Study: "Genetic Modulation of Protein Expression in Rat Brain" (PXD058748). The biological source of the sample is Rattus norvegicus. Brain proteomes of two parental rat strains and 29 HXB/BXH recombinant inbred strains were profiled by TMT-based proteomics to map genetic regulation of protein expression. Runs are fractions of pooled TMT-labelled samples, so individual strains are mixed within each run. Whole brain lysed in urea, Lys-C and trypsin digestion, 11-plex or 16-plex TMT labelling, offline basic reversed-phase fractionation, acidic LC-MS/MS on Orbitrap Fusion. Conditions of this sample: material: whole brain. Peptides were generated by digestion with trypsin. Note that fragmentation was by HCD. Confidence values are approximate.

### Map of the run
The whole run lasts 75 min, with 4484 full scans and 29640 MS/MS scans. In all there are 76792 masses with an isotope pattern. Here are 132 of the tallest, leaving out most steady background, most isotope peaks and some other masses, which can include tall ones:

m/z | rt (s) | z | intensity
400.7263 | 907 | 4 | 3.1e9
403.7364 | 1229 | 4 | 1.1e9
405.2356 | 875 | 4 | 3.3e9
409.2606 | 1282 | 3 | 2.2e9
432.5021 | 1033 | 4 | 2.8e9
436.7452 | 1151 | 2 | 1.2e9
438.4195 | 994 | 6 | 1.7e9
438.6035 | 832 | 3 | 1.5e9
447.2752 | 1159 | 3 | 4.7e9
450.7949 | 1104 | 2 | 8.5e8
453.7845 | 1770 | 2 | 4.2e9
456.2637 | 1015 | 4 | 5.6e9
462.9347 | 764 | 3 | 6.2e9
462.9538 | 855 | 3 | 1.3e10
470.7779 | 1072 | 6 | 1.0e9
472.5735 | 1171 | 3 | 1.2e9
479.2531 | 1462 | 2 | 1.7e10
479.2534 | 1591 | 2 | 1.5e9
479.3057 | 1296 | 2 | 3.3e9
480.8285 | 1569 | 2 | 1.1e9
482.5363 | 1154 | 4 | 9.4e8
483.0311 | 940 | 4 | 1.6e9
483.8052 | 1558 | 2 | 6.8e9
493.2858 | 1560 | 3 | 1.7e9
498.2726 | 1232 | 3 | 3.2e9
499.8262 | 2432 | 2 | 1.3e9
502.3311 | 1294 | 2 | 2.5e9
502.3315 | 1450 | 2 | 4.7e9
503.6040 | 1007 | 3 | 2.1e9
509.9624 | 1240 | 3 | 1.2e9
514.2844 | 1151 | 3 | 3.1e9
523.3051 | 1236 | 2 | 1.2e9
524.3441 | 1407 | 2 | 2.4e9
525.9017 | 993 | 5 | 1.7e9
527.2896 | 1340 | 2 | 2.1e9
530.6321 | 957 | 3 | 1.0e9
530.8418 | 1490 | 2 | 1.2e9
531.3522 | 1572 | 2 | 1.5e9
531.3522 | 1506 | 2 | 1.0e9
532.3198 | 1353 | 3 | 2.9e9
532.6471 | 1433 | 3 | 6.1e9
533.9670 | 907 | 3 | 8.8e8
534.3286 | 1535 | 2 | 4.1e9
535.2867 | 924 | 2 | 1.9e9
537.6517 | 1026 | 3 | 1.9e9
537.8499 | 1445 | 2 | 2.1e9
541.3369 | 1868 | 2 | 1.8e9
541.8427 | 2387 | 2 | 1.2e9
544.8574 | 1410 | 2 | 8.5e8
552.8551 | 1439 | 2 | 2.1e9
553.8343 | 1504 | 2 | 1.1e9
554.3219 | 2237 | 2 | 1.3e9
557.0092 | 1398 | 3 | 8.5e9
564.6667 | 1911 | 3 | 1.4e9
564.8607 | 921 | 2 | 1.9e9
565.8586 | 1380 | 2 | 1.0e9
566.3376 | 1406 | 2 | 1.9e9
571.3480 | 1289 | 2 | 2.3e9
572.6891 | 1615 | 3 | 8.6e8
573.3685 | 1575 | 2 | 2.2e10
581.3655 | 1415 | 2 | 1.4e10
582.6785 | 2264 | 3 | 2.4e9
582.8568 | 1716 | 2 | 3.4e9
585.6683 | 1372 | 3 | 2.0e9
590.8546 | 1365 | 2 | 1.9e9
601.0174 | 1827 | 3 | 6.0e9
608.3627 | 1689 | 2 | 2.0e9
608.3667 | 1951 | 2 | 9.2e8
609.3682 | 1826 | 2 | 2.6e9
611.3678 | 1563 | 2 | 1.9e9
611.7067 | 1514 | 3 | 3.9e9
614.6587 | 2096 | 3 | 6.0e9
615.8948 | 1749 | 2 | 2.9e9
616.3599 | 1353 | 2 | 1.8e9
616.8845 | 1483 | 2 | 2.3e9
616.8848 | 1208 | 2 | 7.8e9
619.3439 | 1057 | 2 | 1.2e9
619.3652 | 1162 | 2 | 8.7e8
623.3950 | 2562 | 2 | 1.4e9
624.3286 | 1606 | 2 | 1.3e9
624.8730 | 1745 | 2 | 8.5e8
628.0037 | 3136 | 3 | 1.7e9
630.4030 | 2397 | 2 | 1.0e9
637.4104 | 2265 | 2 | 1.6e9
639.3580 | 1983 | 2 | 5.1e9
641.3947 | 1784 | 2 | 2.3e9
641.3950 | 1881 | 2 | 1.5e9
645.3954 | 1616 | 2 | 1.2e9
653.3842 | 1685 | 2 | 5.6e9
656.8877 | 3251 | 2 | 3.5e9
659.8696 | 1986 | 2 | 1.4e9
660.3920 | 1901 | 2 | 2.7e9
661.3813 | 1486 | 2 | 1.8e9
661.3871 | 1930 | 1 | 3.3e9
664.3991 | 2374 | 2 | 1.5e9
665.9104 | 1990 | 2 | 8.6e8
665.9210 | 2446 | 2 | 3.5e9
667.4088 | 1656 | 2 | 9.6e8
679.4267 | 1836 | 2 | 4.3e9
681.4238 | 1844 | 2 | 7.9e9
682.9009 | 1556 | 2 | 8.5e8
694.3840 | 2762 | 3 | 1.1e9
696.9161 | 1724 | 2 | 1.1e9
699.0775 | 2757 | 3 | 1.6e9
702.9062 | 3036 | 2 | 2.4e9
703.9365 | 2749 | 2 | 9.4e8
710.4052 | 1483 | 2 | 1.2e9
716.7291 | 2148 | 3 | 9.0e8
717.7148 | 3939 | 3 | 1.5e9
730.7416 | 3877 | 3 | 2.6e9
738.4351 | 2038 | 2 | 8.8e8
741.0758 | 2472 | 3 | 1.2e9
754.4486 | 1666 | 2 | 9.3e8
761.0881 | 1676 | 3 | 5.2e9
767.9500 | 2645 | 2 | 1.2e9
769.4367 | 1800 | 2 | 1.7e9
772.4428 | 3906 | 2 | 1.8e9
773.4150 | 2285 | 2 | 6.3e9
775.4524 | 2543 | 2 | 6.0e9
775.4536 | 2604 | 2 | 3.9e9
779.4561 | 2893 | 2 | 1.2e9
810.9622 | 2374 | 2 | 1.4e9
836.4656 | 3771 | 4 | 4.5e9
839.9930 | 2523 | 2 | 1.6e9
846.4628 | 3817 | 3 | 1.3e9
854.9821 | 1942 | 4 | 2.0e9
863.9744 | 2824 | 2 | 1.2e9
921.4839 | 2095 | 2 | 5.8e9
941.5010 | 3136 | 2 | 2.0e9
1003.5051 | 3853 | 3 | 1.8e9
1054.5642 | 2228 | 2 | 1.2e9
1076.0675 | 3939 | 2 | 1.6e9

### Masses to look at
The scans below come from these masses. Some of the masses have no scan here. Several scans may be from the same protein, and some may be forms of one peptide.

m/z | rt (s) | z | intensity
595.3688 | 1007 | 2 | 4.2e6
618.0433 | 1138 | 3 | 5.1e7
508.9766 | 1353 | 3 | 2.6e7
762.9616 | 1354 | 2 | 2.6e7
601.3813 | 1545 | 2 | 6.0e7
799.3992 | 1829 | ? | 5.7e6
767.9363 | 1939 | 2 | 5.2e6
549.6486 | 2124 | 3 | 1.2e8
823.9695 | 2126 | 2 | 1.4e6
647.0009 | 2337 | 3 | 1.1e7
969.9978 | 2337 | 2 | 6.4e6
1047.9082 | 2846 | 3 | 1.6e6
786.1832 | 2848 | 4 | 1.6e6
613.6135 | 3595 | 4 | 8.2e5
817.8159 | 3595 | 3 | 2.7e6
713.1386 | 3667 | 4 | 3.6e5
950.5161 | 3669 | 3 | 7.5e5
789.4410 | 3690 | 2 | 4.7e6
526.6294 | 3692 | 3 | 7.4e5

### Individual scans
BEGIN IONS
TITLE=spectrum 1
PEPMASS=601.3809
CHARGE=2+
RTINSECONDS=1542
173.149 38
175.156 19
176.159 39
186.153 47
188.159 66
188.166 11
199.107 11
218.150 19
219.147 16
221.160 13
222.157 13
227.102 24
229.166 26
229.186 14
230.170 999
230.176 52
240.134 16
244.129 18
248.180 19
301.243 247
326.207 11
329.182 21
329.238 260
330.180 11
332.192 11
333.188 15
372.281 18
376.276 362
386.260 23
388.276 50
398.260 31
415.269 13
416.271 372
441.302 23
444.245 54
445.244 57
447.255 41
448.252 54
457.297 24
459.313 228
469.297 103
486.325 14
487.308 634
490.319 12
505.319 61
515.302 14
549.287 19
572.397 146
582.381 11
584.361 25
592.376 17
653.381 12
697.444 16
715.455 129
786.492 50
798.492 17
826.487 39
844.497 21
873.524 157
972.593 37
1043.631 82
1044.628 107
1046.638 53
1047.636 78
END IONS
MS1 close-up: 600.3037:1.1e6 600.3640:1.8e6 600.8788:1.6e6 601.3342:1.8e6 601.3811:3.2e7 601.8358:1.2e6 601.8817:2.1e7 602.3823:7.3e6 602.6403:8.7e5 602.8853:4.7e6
Assignment: (tmt)-VSALPEK(tmt) (confidence 50%); or (tmt)-VSAIPEK(tmt) (confidence 15%)
The sequence fits with Ile and with Leu.
From: Protein piccolo (Pclo, Q9JKS6), if the peptide is right
Peak labels (first sequence):
PE-CO internal	199.11
PE internal	227.10
intact tag	230.17
a1	301.24
b1	329.24
y1	376.28
a2	388.28
b2-H2O	398.26
b2	416.27
a3	459.31
b3-H2O	469.30
b3	487.31
y2	505.32
b4-H2O	582.38
y3-H2O	584.36
precursor-H2O²⁺	592.38
b5	697.44
y4	715.46
y5	786.49
a6	798.49
b6	826.49
y6	873.52

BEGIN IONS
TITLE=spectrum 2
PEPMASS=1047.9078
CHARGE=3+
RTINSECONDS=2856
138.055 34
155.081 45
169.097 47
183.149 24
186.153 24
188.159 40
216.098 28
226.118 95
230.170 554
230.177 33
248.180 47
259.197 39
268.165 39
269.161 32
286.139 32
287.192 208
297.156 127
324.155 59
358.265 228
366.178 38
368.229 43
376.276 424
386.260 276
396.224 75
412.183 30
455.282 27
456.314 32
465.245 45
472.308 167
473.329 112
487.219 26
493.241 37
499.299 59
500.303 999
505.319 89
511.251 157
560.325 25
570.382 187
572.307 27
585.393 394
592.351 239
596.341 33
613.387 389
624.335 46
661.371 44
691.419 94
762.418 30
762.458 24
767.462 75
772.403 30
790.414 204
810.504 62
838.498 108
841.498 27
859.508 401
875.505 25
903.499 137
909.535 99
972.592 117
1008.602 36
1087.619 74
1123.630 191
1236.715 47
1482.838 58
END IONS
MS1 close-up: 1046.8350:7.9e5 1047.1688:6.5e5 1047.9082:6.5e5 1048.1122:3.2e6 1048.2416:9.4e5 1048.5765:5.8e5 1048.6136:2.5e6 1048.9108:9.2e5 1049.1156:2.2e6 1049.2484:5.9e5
Assignment: (tmt)-AASTTELPPEYLTSPLSQQSQLPPK(tmt) (confidence 90%)
From: Hepatocyte growth factor-regulated tyrosine kinase substrate (Hgs, Q9JJ50)
Peak labels:
intact tag	230.17
y1-H2O	358.27
y1	376.28
y2	473.33
b4	560.33
y3	570.38
b5	661.37
a6	762.42
b6-H2O	772.40
b6	790.41
a7	875.51
b7	903.50
y7-H2O	1008.60

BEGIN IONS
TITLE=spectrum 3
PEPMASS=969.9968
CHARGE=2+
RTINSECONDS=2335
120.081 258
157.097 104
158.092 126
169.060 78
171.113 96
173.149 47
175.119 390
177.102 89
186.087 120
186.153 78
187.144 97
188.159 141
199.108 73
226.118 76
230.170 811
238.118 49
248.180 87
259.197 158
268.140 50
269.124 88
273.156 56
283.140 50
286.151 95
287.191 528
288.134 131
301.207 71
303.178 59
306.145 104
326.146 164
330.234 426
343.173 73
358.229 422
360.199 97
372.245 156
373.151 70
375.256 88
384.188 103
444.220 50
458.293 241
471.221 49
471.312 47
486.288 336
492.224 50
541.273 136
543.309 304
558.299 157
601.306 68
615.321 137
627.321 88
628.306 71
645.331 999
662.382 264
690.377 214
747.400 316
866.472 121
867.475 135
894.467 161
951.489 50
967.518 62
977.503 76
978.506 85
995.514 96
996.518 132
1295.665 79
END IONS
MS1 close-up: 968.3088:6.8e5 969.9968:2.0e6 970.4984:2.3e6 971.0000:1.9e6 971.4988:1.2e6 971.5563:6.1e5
Assignment: (tmt)-GAQGFGFTIADSPTGQR (confidence 99%)
From: Membrane associated guanylate kinase, WW and PDZ domain containing 2 (Magi2, A0A8I6AQ06)
Peak labels:
immonium F	120.08
y1-NH3	158.09
PT-CO internal	171.11
y1	175.12
QG internal	186.09
PT internal	199.11
intact tag	230.17
a1	259.20
y2-NH3	286.15
b1	287.19
GFT-H2O internal	288.13
y2	303.18
GFT internal	306.15
a2	330.23
y3-NH3	343.17
b2	358.23
y3	360.20
PTGQ internal	384.19
y4-NH3	444.22
a3	458.29
b3	486.29
y5-NH3	541.27
b4	543.31
y5	558.30
y6-H2O	627.32
y6-NH3	628.31
y6	645.33
a5	662.38
b5	690.38
b6	747.40
a7	866.47
b7	894.47
a8	967.52
b8-H2O	977.50
b8-H2O iso1	978.51
b8	995.51

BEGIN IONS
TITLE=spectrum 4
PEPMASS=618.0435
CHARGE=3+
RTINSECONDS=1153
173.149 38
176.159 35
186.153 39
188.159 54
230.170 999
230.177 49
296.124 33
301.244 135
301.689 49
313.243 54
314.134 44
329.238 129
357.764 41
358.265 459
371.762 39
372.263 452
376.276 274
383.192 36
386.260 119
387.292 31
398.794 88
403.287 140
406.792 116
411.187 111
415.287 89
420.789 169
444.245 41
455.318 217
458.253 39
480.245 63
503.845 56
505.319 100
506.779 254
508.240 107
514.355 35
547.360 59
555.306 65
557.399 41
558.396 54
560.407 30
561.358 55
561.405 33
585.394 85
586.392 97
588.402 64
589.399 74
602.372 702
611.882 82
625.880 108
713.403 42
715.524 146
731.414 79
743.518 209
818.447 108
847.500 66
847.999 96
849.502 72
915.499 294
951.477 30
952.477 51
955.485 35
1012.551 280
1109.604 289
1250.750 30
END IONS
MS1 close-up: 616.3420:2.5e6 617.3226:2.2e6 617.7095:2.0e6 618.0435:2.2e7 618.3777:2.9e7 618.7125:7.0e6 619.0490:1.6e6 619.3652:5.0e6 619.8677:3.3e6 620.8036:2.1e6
Assignment: (tmt)-VGK(tmt)PPPSEPEK(tmt) (confidence 99%)
From: Protein piccolo (Pclo, Q9JKS6)
Peak labels:
intact tag	230.17
PSE-H2O internal	296.12
a1	301.24
y3²⁺	301.69
PSE internal	314.13
b1	329.24
a2	358.27
b3²⁺	372.26
y1	376.28
b2	386.26
GK(tmt)-CO internal	387.29
PPSE internal	411.19
GK(tmt) internal	415.29
b4²⁺	420.79
K(tmt)P internal	455.32
y6²⁺	458.25
y2	505.32
y7²⁺	506.78
PPPSE internal	508.24
y8²⁺	555.31
b7²⁺	561.36
y3	602.37
b8²⁺	625.88
y4-H2O	713.40
a3	715.52
y4	731.41
b3	743.52
y5	818.45
y6	915.50
y7	1012.55
y8	1109.60
b8	1250.75

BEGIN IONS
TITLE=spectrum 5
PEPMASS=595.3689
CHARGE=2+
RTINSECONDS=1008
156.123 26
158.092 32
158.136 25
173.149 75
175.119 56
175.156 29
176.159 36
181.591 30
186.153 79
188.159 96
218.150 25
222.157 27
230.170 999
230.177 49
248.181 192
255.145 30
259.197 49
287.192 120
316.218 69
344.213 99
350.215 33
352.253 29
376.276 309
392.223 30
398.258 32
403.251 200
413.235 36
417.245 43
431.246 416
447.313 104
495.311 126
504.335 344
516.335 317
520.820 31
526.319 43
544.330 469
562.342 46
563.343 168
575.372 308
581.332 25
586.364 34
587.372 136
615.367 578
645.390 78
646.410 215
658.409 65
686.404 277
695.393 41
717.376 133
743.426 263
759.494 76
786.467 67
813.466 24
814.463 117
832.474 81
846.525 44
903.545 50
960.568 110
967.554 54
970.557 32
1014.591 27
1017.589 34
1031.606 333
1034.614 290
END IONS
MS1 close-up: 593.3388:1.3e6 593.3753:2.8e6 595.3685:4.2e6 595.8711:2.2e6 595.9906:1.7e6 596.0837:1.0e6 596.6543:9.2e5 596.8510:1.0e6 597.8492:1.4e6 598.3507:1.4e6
Assignment: (tmt)-GGSLAAGAK(tmt) (confidence 99%)
From: Chromodomain-helicase-DNA-binding protein 5 (Chd5, D3ZD32)
Peak labels:
intact tag	230.17
a1	259.20
b1	287.19
a2	316.22
b2	344.21
y1	376.28
a3	403.25
b3-H2O	413.24
b3	431.25
y2	447.31
y3	504.34
a4	516.34
b4-H2O	526.32
b4	544.33
y4	575.37
precursor-H2O²⁺	586.36
a5	587.37
b5	615.37
y5	646.41
a6	658.41
b6	686.40
b7	743.43
y6	759.49
a8	786.47
b8	814.46
y7	846.53
y8	903.55

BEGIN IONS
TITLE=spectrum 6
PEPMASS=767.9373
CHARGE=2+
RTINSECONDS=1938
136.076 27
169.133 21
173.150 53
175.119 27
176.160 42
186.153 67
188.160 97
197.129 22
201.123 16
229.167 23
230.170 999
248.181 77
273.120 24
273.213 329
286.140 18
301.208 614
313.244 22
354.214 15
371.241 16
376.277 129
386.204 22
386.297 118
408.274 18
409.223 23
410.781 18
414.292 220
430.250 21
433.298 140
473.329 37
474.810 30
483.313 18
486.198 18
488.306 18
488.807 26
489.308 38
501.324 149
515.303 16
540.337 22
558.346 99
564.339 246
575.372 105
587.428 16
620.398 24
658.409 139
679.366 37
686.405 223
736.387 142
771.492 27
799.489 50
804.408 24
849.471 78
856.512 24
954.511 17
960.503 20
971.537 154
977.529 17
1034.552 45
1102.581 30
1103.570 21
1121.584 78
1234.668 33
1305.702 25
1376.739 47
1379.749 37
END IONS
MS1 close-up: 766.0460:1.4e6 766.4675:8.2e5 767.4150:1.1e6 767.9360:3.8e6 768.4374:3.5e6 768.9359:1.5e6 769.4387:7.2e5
Assignment: (tmt)-AISGQLGDMGK(tmt) (confidence 99%)
From: Protein piccolo (Pclo, Q9JKS6)
Peak labels:
IS internal	201.12
intact tag	230.17
SGQ internal	273.12
a1	273.21
LGD internal	286.14
b1	301.21
y1	376.28
ISGQ internal	386.20
a2	386.30
b2	414.29
y2	433.30
a3	473.33
b3-H2O	483.31
b3	501.32
b4-H2O	540.34
b4	558.35
y3	564.34
a5	658.41
y4	679.37
b5	686.41
y5	736.39
a6	771.49
b6	799.49
y6	849.47
b7	856.51
b8-NH3	954.51
y7-NH3	960.50
b8	971.54
y7	977.53
y8	1034.55
b9	1102.58
y9-H2O	1103.57
y9	1121.58
y10	1234.67

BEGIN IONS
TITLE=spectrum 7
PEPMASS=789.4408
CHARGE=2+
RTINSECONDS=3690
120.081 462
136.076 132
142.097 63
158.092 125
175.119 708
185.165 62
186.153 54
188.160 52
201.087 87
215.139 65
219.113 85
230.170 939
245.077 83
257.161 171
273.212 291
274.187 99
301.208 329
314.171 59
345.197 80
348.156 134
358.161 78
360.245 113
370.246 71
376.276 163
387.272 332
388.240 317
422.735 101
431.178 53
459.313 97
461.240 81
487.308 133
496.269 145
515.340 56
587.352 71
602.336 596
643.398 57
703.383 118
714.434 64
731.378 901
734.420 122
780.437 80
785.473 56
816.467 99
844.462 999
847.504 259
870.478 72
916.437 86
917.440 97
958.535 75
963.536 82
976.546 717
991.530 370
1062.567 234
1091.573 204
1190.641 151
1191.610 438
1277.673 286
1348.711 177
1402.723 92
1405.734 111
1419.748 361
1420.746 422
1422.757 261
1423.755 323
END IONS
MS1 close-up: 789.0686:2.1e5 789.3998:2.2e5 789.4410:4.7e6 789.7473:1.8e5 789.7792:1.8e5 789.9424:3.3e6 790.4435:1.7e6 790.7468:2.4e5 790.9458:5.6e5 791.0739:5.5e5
Assignment: (tmt)-ASVDELFAEIVR (confidence 99%)
From: Ras-related protein Rap-2b (Rap2b, P61227)
Peak labels:
immonium F	120.08
y1-NH3	158.09
y1	175.12
AE internal	201.09
FA internal	219.11
intact tag	230.17
DE internal	245.08
y2-NH3	257.16
a1	273.21
y2	274.19
b1	301.21
AEI internal	314.17
FAE internal	348.16
DEL internal	358.16
a2	360.25
y3-NH3	370.25
y3	387.27
b2	388.24
SVDE internal	431.18
a3	459.31
ELFA internal	461.24
b3	487.31
y5	587.35
b4	602.34
a5	703.38
b5	731.38
y6	734.42
precursor-H2O²⁺	780.44
a6	816.47
b6	844.46
y7	847.50
y8-H2O	958.54
a7	963.54
y8	976.55
b7	991.53
b8	1062.57
y9	1091.57
y10	1190.64
b9	1191.61
y11	1277.67

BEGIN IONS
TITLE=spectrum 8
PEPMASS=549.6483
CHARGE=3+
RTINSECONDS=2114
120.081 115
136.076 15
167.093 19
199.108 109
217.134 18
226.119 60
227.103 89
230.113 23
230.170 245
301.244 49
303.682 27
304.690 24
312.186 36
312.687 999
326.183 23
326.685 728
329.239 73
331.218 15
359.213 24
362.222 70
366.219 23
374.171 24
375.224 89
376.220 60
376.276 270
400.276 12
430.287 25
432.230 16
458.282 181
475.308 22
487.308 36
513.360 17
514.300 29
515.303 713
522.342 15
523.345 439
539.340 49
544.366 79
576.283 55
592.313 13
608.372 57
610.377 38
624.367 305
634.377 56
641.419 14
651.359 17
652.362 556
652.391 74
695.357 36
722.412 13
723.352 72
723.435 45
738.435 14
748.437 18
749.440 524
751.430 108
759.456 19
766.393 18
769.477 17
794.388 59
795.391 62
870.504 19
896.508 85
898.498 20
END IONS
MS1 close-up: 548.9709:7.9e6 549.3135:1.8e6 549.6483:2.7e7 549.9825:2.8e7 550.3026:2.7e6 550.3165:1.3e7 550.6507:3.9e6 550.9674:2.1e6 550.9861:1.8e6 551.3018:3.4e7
Assignment: (tmt)-VEGHVFPEFK(tmt) (confidence 99%)
From: Hepatocyte growth factor-regulated tyrosine kinase substrate (Hgs, Q9JJ50)
Peak labels:
immonium F	120.08
PE-CO internal	199.11
PE internal	227.10
intact tag	230.17
a1	301.24
b4²⁺	326.69
b1	329.24
y4-H2O²⁺	366.22
FPE internal	374.17
y4²⁺	375.22
b5²⁺	376.22
y1	376.28
a2	430.29
b2	458.28
a3	487.31
b3	515.30
y2	523.35
a4	624.37
y3-H2O	634.38
b4	652.36
y3	652.39
a5	723.44
y4	749.44
b5	751.43
a6	870.50
y5	896.51
b6	898.50

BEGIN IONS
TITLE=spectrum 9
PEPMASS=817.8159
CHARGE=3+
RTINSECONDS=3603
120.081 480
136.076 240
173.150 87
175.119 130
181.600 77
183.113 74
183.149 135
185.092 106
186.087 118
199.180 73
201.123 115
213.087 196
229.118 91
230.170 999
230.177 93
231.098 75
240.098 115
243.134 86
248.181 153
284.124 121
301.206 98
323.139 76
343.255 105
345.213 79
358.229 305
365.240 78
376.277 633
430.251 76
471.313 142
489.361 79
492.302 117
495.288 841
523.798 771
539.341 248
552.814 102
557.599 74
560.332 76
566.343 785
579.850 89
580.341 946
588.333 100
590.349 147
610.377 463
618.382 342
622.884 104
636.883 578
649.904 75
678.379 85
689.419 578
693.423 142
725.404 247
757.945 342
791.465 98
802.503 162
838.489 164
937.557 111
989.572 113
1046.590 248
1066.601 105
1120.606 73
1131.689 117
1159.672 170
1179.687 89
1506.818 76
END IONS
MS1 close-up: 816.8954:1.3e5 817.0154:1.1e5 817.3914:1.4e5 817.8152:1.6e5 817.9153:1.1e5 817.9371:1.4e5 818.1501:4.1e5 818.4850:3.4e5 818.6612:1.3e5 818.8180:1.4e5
Assignment: (tmt)-K(tmt)ETGDGIILEVLDAYK(tmt) (confidence 99%)
From: Protein piccolo (Pclo, Q9JKS6)
Peak labels:
immonium Y	136.08
EV-CO internal	201.12
ET-H2O internal	213.09
EV internal	229.12
intact tag	230.17
ET internal	231.10
LE internal	243.13
y1	376.28
b5²⁺	495.29
b6²⁺	523.80
y2	539.34
b7²⁺	580.34
y8²⁺	590.35
y3	610.38
b8²⁺	636.88
b9²⁺	693.42
y4	725.40
b10²⁺	757.95
y5	838.49
y6	937.56
b5	989.57
b6	1046.59
y7	1066.60
b7	1159.67
y8	1179.69

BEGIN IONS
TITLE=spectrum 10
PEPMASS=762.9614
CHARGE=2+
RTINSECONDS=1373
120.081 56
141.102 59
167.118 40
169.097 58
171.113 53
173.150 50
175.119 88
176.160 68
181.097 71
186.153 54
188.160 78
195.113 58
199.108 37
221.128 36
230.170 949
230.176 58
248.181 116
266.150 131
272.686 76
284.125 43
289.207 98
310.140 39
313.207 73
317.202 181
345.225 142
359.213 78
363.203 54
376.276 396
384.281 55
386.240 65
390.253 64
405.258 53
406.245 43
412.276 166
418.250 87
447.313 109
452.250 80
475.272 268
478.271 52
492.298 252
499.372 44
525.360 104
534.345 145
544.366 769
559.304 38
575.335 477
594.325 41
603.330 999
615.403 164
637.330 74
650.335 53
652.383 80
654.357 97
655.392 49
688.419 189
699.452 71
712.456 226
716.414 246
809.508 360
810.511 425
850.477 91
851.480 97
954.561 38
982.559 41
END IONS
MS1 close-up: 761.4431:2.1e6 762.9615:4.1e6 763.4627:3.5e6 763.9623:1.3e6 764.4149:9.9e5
Assignment: (tmt)-STGQLPPAPAK(tmt) (confidence 99%)
From: Protein piccolo (Pclo, Q9JKS6)
Peak labels:
PA-CO internal	141.10
PP-CO internal	167.12
PA internal	169.10
PP internal	195.11
intact tag	230.17
PPA internal	266.15
a1	289.21
b1	317.20
PPAP internal	363.20
y1	376.28
a2	390.25
y6²⁺	405.26
b2	418.25
y2	447.31
b3	475.27
y3	544.37
a4	575.34
b4	603.33
y4	615.40
a5	688.42
y5	712.46
b5	716.41
y6	809.51

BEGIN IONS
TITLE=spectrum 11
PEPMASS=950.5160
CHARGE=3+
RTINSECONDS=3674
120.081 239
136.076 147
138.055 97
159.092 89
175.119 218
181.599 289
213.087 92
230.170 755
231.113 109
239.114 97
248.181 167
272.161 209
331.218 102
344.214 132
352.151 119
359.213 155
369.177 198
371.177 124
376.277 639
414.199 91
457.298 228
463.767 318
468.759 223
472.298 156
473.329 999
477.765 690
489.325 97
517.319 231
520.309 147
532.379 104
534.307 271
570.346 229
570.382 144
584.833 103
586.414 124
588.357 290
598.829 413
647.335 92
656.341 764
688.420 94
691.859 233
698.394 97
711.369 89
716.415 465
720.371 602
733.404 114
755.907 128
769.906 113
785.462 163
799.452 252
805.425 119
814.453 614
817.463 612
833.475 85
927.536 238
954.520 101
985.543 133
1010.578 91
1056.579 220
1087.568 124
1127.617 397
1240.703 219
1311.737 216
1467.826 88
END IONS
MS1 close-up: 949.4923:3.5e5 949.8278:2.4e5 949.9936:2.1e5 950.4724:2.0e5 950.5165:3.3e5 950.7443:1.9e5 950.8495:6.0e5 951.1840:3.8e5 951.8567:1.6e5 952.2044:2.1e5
Assignment: (tmt)-TSVAQTHLEDAGVAIAAAEAAVQQLR (confidence 99%)
From: Protein piccolo (Pclo, Q9JKS6)
Peak labels:
y1	175.12
intact tag	230.17
TH internal	239.11
b1	331.22
b7-H2O²⁺	468.76
b7²⁺	477.77
a3	489.33
b3	517.32
b8²⁺	534.31
b4-H2O	570.35
b4	588.36
b9²⁺	598.83
b10-H2O²⁺	647.34
b10²⁺	656.34
a5	688.42
b11²⁺	691.86
b12-H2O²⁺	711.37
b5	716.42
b12²⁺	720.37
b13²⁺	769.91
y7	785.46
b6-H2O	799.45
b14²⁺	805.43
b6	817.46
b7	954.52
y9	985.54
y10	1056.58
y11	1127.62
y12	1240.70
y13	1311.74
y15	1467.83

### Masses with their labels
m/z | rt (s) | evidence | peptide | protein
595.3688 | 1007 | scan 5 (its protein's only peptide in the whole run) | (tmt)-GGSLAAGAK(tmt) | Chd5 (rests on one peptide)
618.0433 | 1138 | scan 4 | (tmt)-VGK(tmt)PPPSEPEK(tmt) | Pclo
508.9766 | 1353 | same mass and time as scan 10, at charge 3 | (tmt)-STGQLPPAPAK(tmt) | Pclo
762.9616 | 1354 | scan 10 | (tmt)-STGQLPPAPAK(tmt) | Pclo
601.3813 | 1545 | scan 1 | (tmt)-VSALPEK(tmt) (uncertain) | Pclo, if the peptide is right
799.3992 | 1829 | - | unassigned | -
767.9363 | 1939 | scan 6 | (tmt)-AISGQLGDMGK(tmt) | Pclo
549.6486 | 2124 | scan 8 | (tmt)-VEGHVFPEFK(tmt) | Hgs
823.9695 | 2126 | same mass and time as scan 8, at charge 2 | (tmt)-VEGHVFPEFK(tmt) | Hgs
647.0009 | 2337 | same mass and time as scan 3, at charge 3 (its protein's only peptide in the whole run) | (tmt)-GAQGFGFTIADSPTGQR | Magi2 (rests on one peptide)
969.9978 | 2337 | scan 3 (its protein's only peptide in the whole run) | (tmt)-GAQGFGFTIADSPTGQR | Magi2 (rests on one peptide)
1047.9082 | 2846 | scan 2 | (tmt)-AASTTELPPEYLTSPLSQQSQLPPK(tmt) | Hgs
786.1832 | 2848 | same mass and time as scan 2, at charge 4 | (tmt)-AASTTELPPEYLTSPLSQQSQLPPK(tmt) | Hgs
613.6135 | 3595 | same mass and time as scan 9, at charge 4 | (tmt)-K(tmt)ETGDGIILEVLDAYK(tmt) | Pclo
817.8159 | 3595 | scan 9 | (tmt)-K(tmt)ETGDGIILEVLDAYK(tmt) | Pclo
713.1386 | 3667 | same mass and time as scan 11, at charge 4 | (tmt)-TSVAQTHLEDAGVAIAAAEAAVQQLR | Pclo
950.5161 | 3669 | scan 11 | (tmt)-TSVAQTHLEDAGVAIAAAEAAVQQLR | Pclo
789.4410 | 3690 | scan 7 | (tmt)-ASVDELFAEIVR | Rap2b
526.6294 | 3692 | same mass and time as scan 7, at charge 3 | (tmt)-ASVDELFAEIVR | Rap2b

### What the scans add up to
- Scans 2 and 8: 2 peptides of Hepatocyte growth factor-regulated tyrosine kinase substrate (Hgs, Q9JJ50). These scans cover residues 137-146 and 227-251 of its 776 residues.
- Scans 4, 6, 9, 10 and 11: 5 peptides of Protein piccolo (Pclo, Q9JKS6). These scans cover residues 933-943, 983-993, 1065-1075, 2251-2266 and 4847-4872 of its 5085 residues. Scan 1 may belong here too.